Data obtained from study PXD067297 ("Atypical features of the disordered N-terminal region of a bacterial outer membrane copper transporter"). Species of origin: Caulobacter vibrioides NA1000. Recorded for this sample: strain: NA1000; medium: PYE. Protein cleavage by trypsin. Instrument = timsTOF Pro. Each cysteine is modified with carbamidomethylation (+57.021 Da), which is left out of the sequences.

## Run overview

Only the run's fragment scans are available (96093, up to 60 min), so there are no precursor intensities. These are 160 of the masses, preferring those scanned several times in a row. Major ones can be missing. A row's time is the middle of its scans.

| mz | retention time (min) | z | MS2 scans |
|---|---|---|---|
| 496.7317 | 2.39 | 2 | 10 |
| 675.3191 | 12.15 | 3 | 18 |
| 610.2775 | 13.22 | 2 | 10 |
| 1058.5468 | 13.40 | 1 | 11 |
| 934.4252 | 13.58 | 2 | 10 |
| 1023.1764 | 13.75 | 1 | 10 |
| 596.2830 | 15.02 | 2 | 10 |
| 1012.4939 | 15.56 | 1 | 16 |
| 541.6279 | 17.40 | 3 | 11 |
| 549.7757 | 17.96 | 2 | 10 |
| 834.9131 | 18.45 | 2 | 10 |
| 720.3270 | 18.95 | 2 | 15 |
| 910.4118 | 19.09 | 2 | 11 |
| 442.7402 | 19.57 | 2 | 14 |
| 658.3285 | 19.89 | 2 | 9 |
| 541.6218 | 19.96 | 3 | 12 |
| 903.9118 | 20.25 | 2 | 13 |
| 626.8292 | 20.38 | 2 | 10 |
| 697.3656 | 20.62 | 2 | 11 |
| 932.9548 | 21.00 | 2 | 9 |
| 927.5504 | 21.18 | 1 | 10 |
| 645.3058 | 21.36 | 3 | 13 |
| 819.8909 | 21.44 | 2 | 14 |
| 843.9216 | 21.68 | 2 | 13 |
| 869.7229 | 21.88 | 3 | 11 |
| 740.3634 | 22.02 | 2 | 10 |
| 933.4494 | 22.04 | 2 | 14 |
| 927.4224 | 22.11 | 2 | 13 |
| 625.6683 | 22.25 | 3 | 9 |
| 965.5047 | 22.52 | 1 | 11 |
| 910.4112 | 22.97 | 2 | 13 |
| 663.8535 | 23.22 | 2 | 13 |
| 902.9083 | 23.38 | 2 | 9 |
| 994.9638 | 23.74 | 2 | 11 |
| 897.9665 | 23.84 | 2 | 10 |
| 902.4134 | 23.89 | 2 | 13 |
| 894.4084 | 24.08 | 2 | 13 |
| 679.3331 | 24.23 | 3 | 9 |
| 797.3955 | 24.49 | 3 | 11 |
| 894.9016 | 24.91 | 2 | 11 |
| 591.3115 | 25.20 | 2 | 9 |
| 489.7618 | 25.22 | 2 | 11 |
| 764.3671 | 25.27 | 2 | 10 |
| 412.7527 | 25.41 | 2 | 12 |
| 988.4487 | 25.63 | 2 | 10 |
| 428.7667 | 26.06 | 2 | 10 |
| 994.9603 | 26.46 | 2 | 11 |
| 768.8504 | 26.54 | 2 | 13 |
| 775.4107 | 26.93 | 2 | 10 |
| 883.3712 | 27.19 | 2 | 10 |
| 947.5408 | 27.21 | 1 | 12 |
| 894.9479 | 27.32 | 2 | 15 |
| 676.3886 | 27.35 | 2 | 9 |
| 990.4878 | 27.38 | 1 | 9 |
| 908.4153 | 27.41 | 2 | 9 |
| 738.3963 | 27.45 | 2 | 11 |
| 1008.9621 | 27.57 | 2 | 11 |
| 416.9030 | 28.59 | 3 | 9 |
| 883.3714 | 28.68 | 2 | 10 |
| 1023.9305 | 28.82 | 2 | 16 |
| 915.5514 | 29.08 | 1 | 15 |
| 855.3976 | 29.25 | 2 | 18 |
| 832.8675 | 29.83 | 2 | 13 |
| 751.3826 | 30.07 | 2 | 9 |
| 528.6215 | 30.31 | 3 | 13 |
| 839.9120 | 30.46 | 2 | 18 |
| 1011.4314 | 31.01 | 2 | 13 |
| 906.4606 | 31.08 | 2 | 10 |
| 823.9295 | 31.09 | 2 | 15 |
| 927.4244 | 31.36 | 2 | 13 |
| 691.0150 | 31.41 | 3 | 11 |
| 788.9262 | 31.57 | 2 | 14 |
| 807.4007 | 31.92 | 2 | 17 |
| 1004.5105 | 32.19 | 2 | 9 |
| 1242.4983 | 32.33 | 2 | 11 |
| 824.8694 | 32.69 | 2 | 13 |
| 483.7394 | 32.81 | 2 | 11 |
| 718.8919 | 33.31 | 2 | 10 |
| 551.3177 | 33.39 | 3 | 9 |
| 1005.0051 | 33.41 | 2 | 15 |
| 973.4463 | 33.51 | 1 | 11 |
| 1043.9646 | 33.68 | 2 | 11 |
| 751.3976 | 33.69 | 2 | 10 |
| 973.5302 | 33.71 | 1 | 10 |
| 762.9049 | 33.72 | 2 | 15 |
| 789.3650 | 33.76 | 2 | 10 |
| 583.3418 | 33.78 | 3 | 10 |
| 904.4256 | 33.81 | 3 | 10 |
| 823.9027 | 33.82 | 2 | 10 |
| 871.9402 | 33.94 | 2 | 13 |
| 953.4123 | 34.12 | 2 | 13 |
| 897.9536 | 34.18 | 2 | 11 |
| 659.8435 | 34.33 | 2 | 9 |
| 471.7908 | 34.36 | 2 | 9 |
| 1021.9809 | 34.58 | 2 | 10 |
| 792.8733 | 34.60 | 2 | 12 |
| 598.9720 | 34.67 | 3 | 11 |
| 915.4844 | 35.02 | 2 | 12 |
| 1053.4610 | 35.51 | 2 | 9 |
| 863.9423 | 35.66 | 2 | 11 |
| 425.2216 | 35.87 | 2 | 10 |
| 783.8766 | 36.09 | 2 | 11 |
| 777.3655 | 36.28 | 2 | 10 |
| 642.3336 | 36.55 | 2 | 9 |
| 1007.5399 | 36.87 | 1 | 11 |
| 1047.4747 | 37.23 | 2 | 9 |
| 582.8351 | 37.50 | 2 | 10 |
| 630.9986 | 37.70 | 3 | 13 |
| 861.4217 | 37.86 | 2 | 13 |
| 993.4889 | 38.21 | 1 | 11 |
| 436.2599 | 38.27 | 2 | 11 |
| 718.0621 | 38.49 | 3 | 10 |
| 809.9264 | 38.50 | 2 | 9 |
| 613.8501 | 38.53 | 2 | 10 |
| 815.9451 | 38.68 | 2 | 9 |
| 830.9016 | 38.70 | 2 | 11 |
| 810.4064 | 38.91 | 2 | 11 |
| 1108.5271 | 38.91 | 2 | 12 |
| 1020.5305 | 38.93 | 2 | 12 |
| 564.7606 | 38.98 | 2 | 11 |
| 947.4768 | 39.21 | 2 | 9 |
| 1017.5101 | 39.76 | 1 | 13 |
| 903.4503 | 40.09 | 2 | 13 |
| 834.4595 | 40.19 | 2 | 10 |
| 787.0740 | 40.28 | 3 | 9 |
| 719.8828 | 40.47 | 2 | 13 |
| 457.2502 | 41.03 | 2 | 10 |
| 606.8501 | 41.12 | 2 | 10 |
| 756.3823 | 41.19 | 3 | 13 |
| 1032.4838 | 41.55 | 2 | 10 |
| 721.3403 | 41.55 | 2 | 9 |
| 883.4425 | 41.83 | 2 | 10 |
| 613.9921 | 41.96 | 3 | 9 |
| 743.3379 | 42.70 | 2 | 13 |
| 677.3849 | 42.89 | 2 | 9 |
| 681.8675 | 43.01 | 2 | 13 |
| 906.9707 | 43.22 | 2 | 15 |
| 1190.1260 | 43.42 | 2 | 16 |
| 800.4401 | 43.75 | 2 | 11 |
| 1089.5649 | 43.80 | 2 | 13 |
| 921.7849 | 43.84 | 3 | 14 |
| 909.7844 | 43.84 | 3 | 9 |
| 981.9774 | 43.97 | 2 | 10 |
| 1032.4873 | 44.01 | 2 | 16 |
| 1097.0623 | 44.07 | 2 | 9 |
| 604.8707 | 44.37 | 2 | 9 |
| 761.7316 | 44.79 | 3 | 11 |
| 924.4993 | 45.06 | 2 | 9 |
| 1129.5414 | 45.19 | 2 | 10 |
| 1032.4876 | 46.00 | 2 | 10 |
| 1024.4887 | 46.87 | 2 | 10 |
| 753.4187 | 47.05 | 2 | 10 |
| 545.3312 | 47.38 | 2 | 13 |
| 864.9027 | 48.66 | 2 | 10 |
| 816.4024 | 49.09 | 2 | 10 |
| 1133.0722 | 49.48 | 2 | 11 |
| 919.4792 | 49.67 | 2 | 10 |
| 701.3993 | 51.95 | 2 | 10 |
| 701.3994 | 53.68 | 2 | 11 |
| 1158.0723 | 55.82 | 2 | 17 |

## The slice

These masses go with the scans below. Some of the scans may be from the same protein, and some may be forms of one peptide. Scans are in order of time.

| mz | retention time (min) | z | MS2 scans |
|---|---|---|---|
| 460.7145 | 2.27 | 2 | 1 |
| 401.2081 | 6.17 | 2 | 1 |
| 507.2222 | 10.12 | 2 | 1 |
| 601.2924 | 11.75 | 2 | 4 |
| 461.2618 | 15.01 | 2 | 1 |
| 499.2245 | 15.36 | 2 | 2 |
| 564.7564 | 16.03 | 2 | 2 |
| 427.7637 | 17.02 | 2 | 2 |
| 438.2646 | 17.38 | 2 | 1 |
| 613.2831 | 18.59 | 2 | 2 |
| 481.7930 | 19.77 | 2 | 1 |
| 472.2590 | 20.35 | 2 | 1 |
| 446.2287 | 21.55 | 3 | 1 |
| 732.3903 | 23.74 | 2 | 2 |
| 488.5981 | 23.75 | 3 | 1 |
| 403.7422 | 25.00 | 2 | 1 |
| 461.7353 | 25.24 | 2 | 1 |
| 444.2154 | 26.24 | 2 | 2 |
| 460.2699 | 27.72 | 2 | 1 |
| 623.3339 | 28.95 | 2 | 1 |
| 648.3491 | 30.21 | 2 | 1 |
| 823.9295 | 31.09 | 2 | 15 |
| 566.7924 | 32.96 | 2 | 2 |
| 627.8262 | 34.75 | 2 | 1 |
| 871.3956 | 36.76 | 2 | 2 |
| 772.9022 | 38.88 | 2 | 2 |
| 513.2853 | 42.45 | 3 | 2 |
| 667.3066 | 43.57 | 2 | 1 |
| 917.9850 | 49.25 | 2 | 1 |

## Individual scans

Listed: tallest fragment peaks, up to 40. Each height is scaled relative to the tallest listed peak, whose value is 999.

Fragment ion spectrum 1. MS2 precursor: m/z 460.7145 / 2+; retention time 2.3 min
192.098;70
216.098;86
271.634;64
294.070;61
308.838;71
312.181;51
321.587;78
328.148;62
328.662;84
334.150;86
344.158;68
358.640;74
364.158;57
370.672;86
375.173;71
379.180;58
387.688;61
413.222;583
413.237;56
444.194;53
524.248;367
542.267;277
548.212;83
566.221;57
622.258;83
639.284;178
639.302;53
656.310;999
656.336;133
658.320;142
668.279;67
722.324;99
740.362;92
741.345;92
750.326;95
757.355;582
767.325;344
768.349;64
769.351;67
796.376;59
Putative peptide: YTNETHR
Probability correct: 99%
Annotated peaks:
y5	656.310
y3	413.222
y6	757.355
y4-H2O	524.248
y4	542.267
y5-NH3	639.284
int(TN)	216.098
y6-NH3^2	370.672
y5^2	328.662
y4^2	271.634
y6^2	379.180
y2	312.181

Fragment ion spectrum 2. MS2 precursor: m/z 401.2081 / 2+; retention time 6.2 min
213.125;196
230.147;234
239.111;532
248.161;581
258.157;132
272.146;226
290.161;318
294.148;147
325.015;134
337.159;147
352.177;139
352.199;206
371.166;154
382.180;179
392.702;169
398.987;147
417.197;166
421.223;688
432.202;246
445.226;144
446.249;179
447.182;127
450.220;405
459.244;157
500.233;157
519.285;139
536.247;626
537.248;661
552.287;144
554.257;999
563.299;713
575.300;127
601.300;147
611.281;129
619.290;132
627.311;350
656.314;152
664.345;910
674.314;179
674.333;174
Putative peptide: HTLSDTK
Probability correct: 95%
Annotated peaks:
b5	554.257
y6	664.345
y5	563.299
b4-H2O	421.223
b5-H2O	536.247
y2	248.161
b2	239.111
y4	450.220
y4-H2O	432.202
y2-H2O	230.147
b3	352.199
parent-NH3^2	392.702
int(TLSD)	417.197

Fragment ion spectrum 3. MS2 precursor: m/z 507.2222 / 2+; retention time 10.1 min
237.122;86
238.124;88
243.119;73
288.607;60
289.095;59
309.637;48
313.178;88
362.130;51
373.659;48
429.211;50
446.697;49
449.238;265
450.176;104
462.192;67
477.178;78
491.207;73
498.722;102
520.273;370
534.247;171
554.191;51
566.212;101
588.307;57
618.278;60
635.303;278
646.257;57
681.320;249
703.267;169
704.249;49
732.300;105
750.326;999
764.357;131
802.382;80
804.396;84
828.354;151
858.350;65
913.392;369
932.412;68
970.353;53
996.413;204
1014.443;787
Putative peptide: GQM(ox)FSQDGK
Probability correct: 90%
Annotated peaks:
y6	681.320
y5	534.247
y7	828.354
y7-CH4SO	764.357
y4-H2O	429.211

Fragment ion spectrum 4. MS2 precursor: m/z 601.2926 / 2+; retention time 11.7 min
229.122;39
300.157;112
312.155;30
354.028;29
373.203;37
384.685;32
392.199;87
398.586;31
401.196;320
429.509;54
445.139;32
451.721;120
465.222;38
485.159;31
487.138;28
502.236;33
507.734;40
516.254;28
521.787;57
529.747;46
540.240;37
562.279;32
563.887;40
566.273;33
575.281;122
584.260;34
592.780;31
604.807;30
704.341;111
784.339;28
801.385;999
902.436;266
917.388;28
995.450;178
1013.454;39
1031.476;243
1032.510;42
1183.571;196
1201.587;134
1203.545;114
Putative peptide: AVETPEQANSR
Probability correct: 95%
Annotated peaks:
y7	801.385
b4	401.196
y8	902.436
y9	1031.476
parent	1201.587
y5	575.281
y8^2	451.721
b3	300.157
y6	704.341
y9-NH3^2	507.734
y9-H2O	1013.454
int(PEQAN)	540.240
parent-NH3^2	592.780

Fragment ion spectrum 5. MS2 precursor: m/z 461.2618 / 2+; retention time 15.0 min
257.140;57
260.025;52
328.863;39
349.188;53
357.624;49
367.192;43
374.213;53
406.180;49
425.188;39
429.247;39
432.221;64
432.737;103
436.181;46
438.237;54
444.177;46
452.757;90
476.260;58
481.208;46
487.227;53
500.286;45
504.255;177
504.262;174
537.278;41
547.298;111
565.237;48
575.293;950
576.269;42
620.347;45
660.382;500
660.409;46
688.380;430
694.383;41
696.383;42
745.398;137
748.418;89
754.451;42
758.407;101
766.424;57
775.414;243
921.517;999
Putative peptide: ARFEAISK
Probability correct: 99%
Annotated peaks:
parent	921.517
b5	575.293
a6	660.382
b6	688.380
b7	775.414
b4	504.255
y5	547.298
parent-NH3^2	452.757
a4	476.260
b4-NH3	487.227
y6	694.383

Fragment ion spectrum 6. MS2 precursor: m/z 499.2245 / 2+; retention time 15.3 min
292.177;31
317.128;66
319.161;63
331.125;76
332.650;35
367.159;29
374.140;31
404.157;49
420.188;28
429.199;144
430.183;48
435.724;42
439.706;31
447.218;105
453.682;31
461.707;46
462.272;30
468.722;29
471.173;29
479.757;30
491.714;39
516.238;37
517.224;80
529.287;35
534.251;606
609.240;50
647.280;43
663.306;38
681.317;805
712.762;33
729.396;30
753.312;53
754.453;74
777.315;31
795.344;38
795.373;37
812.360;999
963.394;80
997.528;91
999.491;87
Against scan 3, the neutral mass is about 16.00 Da lighter. Shared peaks include scan 3's y5 and y6. Shifted by that mass: scan 3's y7 to 812.360.
Putative peptide: GQMFSQDGK
Probability correct: 99%
Annotated peaks:
y7	812.360
y6	681.317
y5	534.251
y4	447.218
y5-NH3	517.224
int(SQD)	331.125
b3	317.128
y3	319.161
y8-H2O^2	461.707
y6-H2O	663.306
y5-H2O	516.238
y6-NH3^2	332.650

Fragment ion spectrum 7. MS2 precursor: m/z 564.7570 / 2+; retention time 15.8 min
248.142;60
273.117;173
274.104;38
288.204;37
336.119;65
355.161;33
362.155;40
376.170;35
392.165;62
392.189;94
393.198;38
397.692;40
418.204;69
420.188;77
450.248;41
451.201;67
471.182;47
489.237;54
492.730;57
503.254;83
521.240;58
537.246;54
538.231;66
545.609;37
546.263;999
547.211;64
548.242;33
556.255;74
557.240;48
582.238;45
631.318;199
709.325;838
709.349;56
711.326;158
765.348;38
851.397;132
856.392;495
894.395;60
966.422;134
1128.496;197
Putative peptide: SGQFYGANER
Probability correct: 99%
Annotated peaks:
y5	546.263
y6	709.325
y7	856.392
b3	273.117
a4	392.189
b4	420.188
y3	418.204
y9^2	521.240
y8^2	492.730
y4	489.237
y6^2	355.161
Likely also present: YDGYQVDNR, charge 2, m/z 565.25; its peaks: b3 336.119, y4 503.254, y5 631.318, y7 851.397, y8 966.422

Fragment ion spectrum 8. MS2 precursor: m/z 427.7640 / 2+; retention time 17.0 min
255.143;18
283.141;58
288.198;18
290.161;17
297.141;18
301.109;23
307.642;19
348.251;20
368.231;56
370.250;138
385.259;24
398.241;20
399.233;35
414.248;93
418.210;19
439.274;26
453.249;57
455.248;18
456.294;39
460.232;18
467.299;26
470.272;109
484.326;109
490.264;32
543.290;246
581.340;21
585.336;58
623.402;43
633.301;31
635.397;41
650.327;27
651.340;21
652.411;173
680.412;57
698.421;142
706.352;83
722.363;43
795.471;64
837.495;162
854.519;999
Putative peptide: RLEAPIR
Probability correct: 99%
Annotated peaks:
parent	854.519
a6	652.411
y6	698.421
b4	470.272
y5	585.336
b6	680.412
b4-NH3	453.249
y3-NH3	368.231
y4	456.294
b3	399.233
y4-NH3	439.274
y3	385.259
y2	288.198

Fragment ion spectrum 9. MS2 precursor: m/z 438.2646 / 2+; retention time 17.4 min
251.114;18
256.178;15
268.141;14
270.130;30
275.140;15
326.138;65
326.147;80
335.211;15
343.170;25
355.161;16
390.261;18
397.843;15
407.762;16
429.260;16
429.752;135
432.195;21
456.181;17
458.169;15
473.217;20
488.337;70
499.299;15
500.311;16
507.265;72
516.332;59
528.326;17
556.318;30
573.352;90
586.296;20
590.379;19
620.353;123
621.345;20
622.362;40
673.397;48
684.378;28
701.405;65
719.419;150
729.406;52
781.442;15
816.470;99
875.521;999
Putative peptide: RVLFGQR
Probability correct: 99%
Annotated peaks:
parent	875.521
y6	719.419
parent-NH3^2	429.752
y5	620.353
b5	573.352
y4	507.265
a4	488.337
b6	701.405
b4	516.332
b5-NH3	556.318
b6-NH3	684.378
y3-NH3	343.170
parent-H2O^2	429.260
b2	256.178
b4-NH3	499.299

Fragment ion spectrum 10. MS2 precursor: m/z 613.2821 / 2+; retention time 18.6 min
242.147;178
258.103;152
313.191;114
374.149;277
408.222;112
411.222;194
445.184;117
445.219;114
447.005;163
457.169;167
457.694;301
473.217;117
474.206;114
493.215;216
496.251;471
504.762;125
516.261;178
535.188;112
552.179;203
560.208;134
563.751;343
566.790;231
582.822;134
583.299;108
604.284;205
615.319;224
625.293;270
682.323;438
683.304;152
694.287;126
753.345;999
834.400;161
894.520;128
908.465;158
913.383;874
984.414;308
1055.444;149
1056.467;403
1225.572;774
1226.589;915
Putative peptide: VAAACAGEFSSR
Probability correct: 99%
Annotated peaks:
y7	753.345
y8	913.383
y4	496.251
y6	682.323
y11^2	563.751
y9	984.414
int(AAAC)	374.149
y5	625.293
parent-H2O^2	604.284
b3	242.147
y10	1055.444
b5	473.217
b4	313.191
a5	445.219

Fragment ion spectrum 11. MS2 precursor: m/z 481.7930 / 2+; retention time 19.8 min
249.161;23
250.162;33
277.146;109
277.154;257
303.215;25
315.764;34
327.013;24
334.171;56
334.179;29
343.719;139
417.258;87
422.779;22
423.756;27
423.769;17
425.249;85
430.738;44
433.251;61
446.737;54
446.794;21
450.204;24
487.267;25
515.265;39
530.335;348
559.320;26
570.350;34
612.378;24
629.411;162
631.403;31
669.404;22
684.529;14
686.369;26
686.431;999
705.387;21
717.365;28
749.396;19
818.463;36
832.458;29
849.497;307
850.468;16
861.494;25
Putative peptide: LYGVLNKR
Probability correct: 99%
Annotated peaks:
y6	686.431
y4	530.335
y7	849.497
b2	277.154
y5	629.411
y6^2	343.719
y3	417.258
y7^2	425.249
b4	433.251
y7-NH3	832.458
b3	334.179
y2	303.215
y5-NH3	612.378
a2	249.161
y6-NH3	669.404

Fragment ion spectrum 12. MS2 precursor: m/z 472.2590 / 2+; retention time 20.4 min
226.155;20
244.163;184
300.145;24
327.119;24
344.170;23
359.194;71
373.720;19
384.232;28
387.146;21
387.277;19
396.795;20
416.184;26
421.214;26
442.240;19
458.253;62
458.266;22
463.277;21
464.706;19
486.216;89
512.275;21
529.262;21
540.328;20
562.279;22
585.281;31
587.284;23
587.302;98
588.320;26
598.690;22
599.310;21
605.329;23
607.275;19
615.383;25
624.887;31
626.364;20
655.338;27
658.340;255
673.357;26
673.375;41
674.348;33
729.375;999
Putative peptide: TLAAEVDPK
Probability correct: 99%
Annotated peaks:
y7	729.375
y6	658.340
y2	244.163
y5	587.302
y3	359.194
y4	458.266
y2-H2O	226.155

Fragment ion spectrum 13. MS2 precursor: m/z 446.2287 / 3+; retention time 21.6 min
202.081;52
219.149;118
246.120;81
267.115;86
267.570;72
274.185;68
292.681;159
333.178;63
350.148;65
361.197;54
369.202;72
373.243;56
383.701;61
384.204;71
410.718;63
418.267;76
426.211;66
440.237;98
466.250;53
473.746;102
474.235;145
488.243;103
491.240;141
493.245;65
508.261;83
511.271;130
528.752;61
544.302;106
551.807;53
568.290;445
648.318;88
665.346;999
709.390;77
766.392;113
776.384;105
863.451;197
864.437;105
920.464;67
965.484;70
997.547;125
Putative peptide: VSWTPTPGAAGHR
Probability correct: 99%
Annotated peaks:
y7	665.346
y6	568.290
y9	863.451
b4	474.235
y5	511.271
y8	766.392
y10-H2O^2	473.746
y4	440.237
y7-NH3	648.318
y3	369.202
y7^2	333.178
y8^2	383.701

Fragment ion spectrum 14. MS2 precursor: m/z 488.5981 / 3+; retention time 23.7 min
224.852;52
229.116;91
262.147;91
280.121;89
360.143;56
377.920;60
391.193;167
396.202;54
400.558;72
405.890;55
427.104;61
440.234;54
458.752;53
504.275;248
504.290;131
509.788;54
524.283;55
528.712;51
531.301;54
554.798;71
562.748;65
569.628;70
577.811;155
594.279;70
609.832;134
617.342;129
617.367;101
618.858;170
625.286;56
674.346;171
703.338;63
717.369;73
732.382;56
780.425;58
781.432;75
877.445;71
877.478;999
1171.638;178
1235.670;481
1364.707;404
Putative peptide: VETEKPYLIESR
Probability correct: 99%
Annotated peaks:
y7	877.478
y10	1235.670
y11	1364.707
y4	504.275
y11-NH3^2	674.346
y3	391.193
y10-NH3^2	609.832
y5	617.367
b2	229.116
y2	262.147
y6	780.425
int(ETE)	360.143

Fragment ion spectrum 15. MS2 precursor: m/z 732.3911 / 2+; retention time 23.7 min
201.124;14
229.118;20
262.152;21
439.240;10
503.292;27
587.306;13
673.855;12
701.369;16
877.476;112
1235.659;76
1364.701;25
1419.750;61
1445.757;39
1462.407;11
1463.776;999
Same neutral mass as scan 14, in a different charge state and at about the same time. Recurring here: that scan's b2, y2, y7, y10 and y11.
Putative peptide: VETEKPYLIESR
Probability correct: 90%
Annotated peaks:
parent	1463.776
y7	877.476
y10	1235.659
y8^2	503.292
y11	1364.701
y2	262.152
b2	229.118
a2	201.124
b5	587.306
y11-H2O^2	673.855
y7^2	439.240

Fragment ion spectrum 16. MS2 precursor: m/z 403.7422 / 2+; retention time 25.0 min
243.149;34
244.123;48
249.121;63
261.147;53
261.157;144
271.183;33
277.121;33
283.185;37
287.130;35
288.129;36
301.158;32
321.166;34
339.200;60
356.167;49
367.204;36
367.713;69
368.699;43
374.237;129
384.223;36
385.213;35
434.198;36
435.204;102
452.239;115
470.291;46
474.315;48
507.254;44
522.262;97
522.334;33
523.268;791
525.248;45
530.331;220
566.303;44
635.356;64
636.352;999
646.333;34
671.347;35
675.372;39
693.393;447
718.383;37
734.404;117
Compared with scan 11, the neutral mass is about 156.10 Da lighter. Moved by the same mass: that scan's y3 to 261.157 (y2 here), y4 to 374.237 (y3 here), y6 to 530.331 (y5 here), y7 to 693.393 (y6 here).
Putative peptide: LYGVLNK
Probability correct: 90%
Annotated peaks:
y6	693.393
y5	530.331
y2	261.157
y3	374.237
int(GVLN)	384.223

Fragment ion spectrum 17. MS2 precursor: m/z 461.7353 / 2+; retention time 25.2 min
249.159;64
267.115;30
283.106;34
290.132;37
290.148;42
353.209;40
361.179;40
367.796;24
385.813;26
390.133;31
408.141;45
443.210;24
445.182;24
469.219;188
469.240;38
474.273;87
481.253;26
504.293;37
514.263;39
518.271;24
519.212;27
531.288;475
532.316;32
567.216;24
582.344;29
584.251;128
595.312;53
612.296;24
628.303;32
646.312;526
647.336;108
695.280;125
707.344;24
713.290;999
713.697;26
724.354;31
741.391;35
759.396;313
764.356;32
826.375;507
Putative peptide: YLDGLADR
Probability correct: 99%
Annotated peaks:
y6	646.312
y5	531.288
y7	759.396
y4	474.273
a2	249.159
y2	290.148
y3	361.179
y5-NH3	514.263
y7-H2O	741.391
y6-H2O	628.303

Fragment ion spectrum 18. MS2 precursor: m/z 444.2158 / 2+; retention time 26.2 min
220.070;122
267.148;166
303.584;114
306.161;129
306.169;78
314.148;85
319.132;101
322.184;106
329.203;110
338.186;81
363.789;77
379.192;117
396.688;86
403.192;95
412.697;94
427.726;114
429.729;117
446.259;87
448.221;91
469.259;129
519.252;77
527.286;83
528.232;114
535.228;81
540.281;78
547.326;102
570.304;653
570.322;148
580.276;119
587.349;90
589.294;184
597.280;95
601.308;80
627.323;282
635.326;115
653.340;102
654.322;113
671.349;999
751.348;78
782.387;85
Putative peptide: SETTFFR
Probability correct: 99%
Annotated peaks:
y5	671.349
y4	570.304
y3	469.259
y5-NH3	654.322
y2	322.184
y5-H2O	653.340
y6-H2O	782.387

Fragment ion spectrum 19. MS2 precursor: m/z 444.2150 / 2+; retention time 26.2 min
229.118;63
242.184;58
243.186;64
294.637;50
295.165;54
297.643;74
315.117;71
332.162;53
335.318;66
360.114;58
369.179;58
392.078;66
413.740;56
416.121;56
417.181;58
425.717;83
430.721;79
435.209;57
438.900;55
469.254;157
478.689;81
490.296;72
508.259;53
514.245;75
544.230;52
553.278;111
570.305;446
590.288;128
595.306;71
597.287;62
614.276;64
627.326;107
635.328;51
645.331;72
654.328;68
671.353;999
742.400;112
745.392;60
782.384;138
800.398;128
The same precursor as scan 18 and at about the same time. Shared peaks include that scan's y3, y4 and y5.
Putative peptide: SETTFFR
Probability correct: 99%
Annotated peaks:
y5	671.353
y4	570.305
y3	469.254
y6-H2O	782.384
y6	800.398
y4-NH3	553.278
y5-NH3	654.328
parent-H2O^2	435.209

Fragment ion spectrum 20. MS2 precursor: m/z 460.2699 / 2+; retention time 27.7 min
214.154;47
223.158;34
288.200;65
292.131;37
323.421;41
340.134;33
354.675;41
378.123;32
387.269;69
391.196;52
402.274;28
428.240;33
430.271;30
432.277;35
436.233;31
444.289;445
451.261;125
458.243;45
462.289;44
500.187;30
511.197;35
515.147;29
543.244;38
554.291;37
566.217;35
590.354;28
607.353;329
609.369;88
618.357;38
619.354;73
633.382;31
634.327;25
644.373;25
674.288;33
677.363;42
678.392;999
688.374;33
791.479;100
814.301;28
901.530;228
Putative peptide: QIAYGVIR
Probability correct: 99%
Annotated peaks:
y6	678.392
y4	444.289
y5	607.353
parent-H2O^2	451.261
y7	791.479
y3	387.269
y2	288.200
int(AYGV)	391.196
a2	214.154
b4-H2O	458.243

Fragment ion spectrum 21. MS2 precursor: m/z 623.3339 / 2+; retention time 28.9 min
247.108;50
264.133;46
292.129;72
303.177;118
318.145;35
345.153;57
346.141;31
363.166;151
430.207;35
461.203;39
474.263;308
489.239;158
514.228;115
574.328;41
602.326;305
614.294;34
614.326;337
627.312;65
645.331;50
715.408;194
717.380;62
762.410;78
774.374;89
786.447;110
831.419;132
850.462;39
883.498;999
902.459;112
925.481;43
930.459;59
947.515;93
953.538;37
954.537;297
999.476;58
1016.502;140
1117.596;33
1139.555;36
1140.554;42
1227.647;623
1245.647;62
Putative peptide: QYAPAIIADQR
Probability correct: 99%
Annotated peaks:
y8	883.498
parent-H2O^2	614.326
y5	602.326
y9	954.537
y6	715.408
y4	489.239
b3	363.166
y2	303.177
b5-NH3	514.228
y7	786.447
b2	292.129
b6-NH3	627.312
b3-H2O	345.153
a2	264.133
b9-H2O	925.481
y10	1117.596
b3-NH3	346.141
Likely also present: DLNANDLEAAAK, charge 2, m/z 622.81; its peaks: y7 717.380, y8 831.419, y9 902.459, y10 1016.502

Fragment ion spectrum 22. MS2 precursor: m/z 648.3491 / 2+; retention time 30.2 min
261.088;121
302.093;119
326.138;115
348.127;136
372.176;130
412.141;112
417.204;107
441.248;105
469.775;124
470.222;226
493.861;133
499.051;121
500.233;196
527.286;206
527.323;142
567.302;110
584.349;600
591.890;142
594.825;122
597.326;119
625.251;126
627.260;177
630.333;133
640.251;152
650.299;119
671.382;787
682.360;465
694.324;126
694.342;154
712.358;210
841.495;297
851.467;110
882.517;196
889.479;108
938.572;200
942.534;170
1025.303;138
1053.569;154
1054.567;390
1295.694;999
Putative peptide: LEDGPISGPAAIR
Probability correct: 90%
Annotated peaks:
parent	1295.694
y7	671.382
y6	584.349
b7	712.358
y11^2	527.286
b7-H2O	694.342
y11	1053.569
y5	527.323
y10^2	469.775

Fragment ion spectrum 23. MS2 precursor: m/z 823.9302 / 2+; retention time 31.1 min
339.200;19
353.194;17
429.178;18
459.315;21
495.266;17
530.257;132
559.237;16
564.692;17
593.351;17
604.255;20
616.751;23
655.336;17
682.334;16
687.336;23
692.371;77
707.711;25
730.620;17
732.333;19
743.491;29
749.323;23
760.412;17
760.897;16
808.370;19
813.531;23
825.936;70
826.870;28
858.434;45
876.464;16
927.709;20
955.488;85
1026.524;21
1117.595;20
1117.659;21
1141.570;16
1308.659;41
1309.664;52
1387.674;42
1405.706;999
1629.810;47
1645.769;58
Putative peptide: AGLPPANAPNLTPEER
Probability correct: 90%
Annotated peaks:
y13	1405.706
y4	530.257
y8	955.488
b8	692.371
y12+i	1309.664
y7	858.434
y13-H2O	1387.674
y12	1308.659
y9	1026.524
b12	1117.595
b4	339.200

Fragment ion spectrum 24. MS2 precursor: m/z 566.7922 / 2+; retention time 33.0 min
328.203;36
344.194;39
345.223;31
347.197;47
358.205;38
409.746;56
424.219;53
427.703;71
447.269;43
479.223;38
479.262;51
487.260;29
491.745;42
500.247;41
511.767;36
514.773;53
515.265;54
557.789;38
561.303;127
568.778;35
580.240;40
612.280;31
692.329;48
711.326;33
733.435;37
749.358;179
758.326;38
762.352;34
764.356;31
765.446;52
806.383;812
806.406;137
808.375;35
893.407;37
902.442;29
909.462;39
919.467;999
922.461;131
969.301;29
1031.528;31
Putative peptide: NVLGGMDASLR
Probability correct: 99%
Annotated peaks:
y9	919.467
y8	806.383
y7	749.358
y5	561.303
b5-NH3	424.219
y6	692.329
y3-NH3	358.205
parent-H2O^2	557.789
y9-NH3	902.442

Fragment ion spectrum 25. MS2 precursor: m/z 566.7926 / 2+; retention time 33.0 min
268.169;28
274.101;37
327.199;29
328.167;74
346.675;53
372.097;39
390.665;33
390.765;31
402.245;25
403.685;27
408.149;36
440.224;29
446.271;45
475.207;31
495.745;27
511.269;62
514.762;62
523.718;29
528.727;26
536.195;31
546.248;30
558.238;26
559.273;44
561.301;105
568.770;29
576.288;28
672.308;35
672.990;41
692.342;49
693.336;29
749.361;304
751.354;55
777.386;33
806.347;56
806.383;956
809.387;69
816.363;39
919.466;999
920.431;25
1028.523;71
The same precursor as scan 24 and at about the same time. The peaks in common include that scan's y5, y6, y7, y8 and y9.
Putative peptide: NVLGGMDASLR
Probability correct: 99%
Annotated peaks:
y9	919.466
y8	806.383
y7	749.361
y5	561.301
y6^2	346.675
y6	692.342
y4	446.271
int(DAS)	274.101
b3	327.199

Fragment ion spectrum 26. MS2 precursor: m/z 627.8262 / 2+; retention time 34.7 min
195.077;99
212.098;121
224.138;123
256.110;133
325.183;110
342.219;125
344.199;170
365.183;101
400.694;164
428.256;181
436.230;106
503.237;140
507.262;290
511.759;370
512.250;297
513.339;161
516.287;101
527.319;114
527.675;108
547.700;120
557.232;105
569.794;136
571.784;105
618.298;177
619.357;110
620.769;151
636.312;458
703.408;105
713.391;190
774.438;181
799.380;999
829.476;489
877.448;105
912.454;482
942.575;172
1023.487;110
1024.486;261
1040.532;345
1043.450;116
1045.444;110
Putative peptide: ITQLYEAFNR
Probability correct: 99%
Annotated peaks:
y6	799.380
y7	912.454
y5	636.312
y8-H2O^2	511.759
y8	1040.532
y8-NH3^2	512.250
y4	507.262
y5-H2O	618.298
b3-H2O	325.183
b5	619.357
y8-NH3	1023.487
y3	436.230

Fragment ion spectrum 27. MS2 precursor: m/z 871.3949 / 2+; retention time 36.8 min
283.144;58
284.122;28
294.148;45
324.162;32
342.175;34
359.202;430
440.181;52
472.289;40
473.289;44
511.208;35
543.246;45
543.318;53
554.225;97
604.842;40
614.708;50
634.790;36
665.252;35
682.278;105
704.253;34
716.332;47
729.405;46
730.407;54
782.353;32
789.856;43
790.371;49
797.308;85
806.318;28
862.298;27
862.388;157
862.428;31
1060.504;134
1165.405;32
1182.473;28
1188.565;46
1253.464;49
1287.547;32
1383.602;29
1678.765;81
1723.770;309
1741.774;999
Putative peptide: YFENQDDTWAISPR
Probability correct: 99%
Annotated peaks:
parent	1741.774
y3	359.202
parent-H2O^2	862.388
y9	1060.504
b5	682.278
b4	554.225
b6	797.308
a2	283.144
y5	543.318
b3	440.181
b10-NH3	1253.464
y12^2	716.332
y6	729.405
y10	1188.565
y13^2	789.856
y4	472.289
b5-NH3	665.252
y3-NH3	342.175
b11	1383.602

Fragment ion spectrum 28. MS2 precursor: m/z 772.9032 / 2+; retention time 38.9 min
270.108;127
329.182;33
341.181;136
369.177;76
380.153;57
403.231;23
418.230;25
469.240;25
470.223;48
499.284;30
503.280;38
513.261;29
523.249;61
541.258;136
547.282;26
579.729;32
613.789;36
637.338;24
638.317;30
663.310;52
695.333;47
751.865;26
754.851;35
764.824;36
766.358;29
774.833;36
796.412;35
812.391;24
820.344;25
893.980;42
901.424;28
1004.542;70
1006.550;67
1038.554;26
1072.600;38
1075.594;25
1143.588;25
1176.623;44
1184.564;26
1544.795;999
Putative peptide: PGDVTAPVLYEVER
Probability correct: 99%
Annotated peaks:
parent	1544.795
b6	541.258
a4	341.181
b3	270.108
b4	369.177
y8	1004.542
b6-H2O	523.249
b5	470.223
y5	695.333
y10	1176.623
b7	638.317
y9	1075.594
y3	403.231

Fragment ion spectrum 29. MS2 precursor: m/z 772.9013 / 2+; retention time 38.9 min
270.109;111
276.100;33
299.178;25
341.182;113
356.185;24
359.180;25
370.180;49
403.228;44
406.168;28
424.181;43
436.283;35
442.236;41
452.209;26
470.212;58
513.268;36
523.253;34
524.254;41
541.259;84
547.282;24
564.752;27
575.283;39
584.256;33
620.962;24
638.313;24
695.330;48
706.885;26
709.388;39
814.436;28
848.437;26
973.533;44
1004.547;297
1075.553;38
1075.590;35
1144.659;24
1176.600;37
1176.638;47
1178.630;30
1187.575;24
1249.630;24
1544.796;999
The same precursor as scan 28 and at about the same time. Recurring here: that scan's b3, b6, b7, y3, y5, y8, y9 and y10.
Putative peptide: PGDVTAPVLYEVER
Probability correct: 99%
Annotated peaks:
parent	1544.796
y8	1004.547
b3	270.109
b6	541.259
y5	695.330
y10	1176.638
y3	403.228
a6	513.268
y9	1075.590
b6-H2O	523.253
b5-H2O	452.209
b7	638.313

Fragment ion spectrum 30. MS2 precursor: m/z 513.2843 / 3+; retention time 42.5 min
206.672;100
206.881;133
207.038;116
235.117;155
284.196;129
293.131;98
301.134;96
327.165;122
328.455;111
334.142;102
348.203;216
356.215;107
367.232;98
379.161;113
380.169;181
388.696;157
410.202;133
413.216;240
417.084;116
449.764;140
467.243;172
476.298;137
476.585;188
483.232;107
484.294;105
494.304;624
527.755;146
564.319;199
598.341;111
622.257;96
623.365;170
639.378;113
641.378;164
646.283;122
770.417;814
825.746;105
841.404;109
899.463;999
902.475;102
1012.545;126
Putative peptide: NQGIILEEFPHLK
Probability correct: 99%
Annotated peaks:
y7	899.463
y6	770.417
y4	494.304
b4	413.216
int(PHL)	348.203
y5	641.378
int(PH)	235.117
y4-H2O	476.298
int(GII)	284.196
y8	1012.545
b6	639.378
int(ILE)	356.215

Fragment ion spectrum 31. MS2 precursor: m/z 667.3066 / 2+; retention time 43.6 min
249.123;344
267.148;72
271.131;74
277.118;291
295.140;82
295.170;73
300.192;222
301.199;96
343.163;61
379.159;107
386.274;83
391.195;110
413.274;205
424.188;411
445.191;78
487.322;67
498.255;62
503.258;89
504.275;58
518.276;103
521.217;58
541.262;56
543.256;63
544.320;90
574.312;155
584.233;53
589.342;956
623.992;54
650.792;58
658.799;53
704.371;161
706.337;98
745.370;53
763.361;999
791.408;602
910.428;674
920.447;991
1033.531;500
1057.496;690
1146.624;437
Putative peptide: FEFFGSDLSER
Probability correct: 99%
Annotated peaks:
y7	763.361
y9	1057.496
y8	910.428
b3	424.188
a2	249.123
b2	277.118
y3	391.195
y6	706.337
int(DLSE)	445.191
y4	504.275
parent-NH3^2	658.799

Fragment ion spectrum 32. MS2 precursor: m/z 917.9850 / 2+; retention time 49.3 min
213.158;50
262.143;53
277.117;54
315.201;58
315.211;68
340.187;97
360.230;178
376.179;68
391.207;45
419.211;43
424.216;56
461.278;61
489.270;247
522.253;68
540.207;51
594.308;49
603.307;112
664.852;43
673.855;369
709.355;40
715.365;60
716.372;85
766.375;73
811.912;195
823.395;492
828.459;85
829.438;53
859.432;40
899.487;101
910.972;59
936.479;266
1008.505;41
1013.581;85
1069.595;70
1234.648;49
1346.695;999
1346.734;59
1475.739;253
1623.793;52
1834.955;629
Putative peptide: VLFEPELALGYQVNDK
Probability correct: 99%
Annotated peaks:
y12	1346.695
parent	1834.955
y7	823.395
y12^2	673.855
y8	936.479
y13	1475.739
b4	489.270
y14^2	811.912
b3	360.230
y5	603.307
b8	899.487
int(PEL)	340.187
b7	828.459
y6	766.375
b10	1069.595
y3	376.179
a4	461.278
b6	715.365
int(FE)	277.117
y2	262.143
b2	213.158
y12-H2O^2	664.852
y15-H2O^2	859.432

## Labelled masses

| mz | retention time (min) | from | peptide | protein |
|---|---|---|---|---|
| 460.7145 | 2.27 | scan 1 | YTNETHR | Glutathione S-transferase (A0A0H3CAQ4) |
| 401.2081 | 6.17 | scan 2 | HTLSDTK | M28 Zn-Peptidase (A0A0H3C4Z2) |
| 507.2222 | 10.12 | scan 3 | GQM(ox)FSQDGK | Acyl-CoA thioesterase 2 (A0A0H3CDZ4) |
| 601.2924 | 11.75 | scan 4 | AVETPEQANSR | M28 Zn-Peptidase (A0A0H3C4Z2) |
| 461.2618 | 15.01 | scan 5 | ARFEAISK | M28 Zn-Peptidase (A0A0H3C4Z2) |
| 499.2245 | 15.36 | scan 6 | GQMFSQDGK | Acyl-CoA thioesterase 2 (A0A0H3CDZ4) |
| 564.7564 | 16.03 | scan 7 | SGQFYGANER | Glutathione S-transferase (A0A0H3CAQ4) |
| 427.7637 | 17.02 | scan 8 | RLEAPIR | protein-glutamate O-methyltransferase (A0A0H3CBZ1) |
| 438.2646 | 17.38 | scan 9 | RVLFGQR | Glutathione S-transferase (A0A0H3CAQ4) |
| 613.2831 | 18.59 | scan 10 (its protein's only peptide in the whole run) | VAAACAGEFSSR | 3-oxoacyl-(Acyl-carrier-protein) synthase III (A0A0H3C4X0) (rests on one peptide) |
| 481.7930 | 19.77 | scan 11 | LYGVLNKR | Glutathione S-transferase (A0A0H3CAQ4) |
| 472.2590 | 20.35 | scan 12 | TLAAEVDPK | M28 Zn-Peptidase (A0A0H3C4Z2) |
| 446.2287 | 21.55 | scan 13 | VSWTPTPGAAGHR | M28 Zn-Peptidase (A0A0H3C4Z2) |
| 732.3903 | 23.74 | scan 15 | VETEKPYLIESR | protein-glutamate O-methyltransferase (A0A0H3CBZ1) |
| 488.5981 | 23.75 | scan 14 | VETEKPYLIESR | protein-glutamate O-methyltransferase (A0A0H3CBZ1) |
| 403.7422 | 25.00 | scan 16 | LYGVLNK | Glutathione S-transferase (A0A0H3CAQ4) |
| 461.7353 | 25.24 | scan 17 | YLDGLADR | M28 Zn-Peptidase (A0A0H3C4Z2) |
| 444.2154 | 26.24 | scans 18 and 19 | SETTFFR | protein-glutamate O-methyltransferase (A0A0H3CBZ1) |
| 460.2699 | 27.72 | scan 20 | QIAYGVIR | Glutathione S-transferase (A0A0H3CAQ4) |
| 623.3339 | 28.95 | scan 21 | QYAPAIIADQR | Glutathione S-transferase (A0A0H3CAQ4) |
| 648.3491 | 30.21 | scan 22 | LEDGPISGPAAIR | NTF2 superfamily protein (A0A0H3C7J4) |
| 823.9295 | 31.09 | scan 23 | AGLPPANAPNLTPEER | Lipid A 3-O-deacylase PagL (A0A0H3CBQ1) |
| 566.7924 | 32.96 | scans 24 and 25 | NVLGGMDASLR | protein-glutamate O-methyltransferase (A0A0H3CBZ1) |
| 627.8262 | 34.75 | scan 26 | ITQLYEAFNR | NTF2 superfamily protein (A0A0H3C7J4) |
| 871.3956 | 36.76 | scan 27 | YFENQDDTWAISPR | protein-glutamate O-methyltransferase (A0A0H3CBZ1) |
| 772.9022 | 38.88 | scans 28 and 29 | PGDVTAPVLYEVER | Acyl-CoA thioesterase 2 (A0A0H3CDZ4) |
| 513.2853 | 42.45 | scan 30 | NQGIILEEFPHLK | Glutathione S-transferase (A0A0H3CAQ4) |
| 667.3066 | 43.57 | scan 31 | FEFFGSDLSER | protein-glutamate O-methyltransferase (A0A0H3CBZ1) |
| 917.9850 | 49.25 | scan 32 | VLFEPELALGYQVNDK | Lipid A 3-O-deacylase PagL (A0A0H3CBQ1) |

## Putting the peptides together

- Scans 1, 7, 9, 11, 16, 20, 21 and 30: 8 peptides of Glutathione S-transferase (CCNA_02516, A0A0H3CAQ4). These scans cover residues 85-94, 122-155, 182-194 and 233-239 of its 241 residues.
- Scans 2, 4, 5, 12, 13 and 17: 6 peptides of M28 Zn-Peptidase (CCNA_00933, A0A0H3C4Z2). These scans cover residues 40-48, 64-70, 85-92, 246-256, 273-280 and 385-397 of its 468 residues.
- Scans 3, 6, 28 and 29: 2 peptides of Acyl-CoA thioesterase 2 (CCNA_03764, A0A0H3CDZ4). These scans cover residues 65-78 and 261-269 of its 284 residues.
- Scans 8, 14, 15, 18, 19, 24, 25, 27 and 31: 6 peptides of protein-glutamate O-methyltransferase (CCNA_03586, A0A0H3CBZ1). These scans cover residues 21-32, 71-77, 97-103, 134-144, 171-184 and 213-223 of its 276 residues.
- Scans 22 and 26: 2 peptides of NTF2 superfamily protein (CCNA_01267, A0A0H3C7J4). These scans cover residues 10-19 and 161-173 of its 245 residues.
- Scans 23 and 32: 2 peptides of Lipid A 3-O-deacylase PagL (CCNA_03202, A0A0H3CBQ1). These scans cover residues 126-141 and 158-173 of its 208 residues.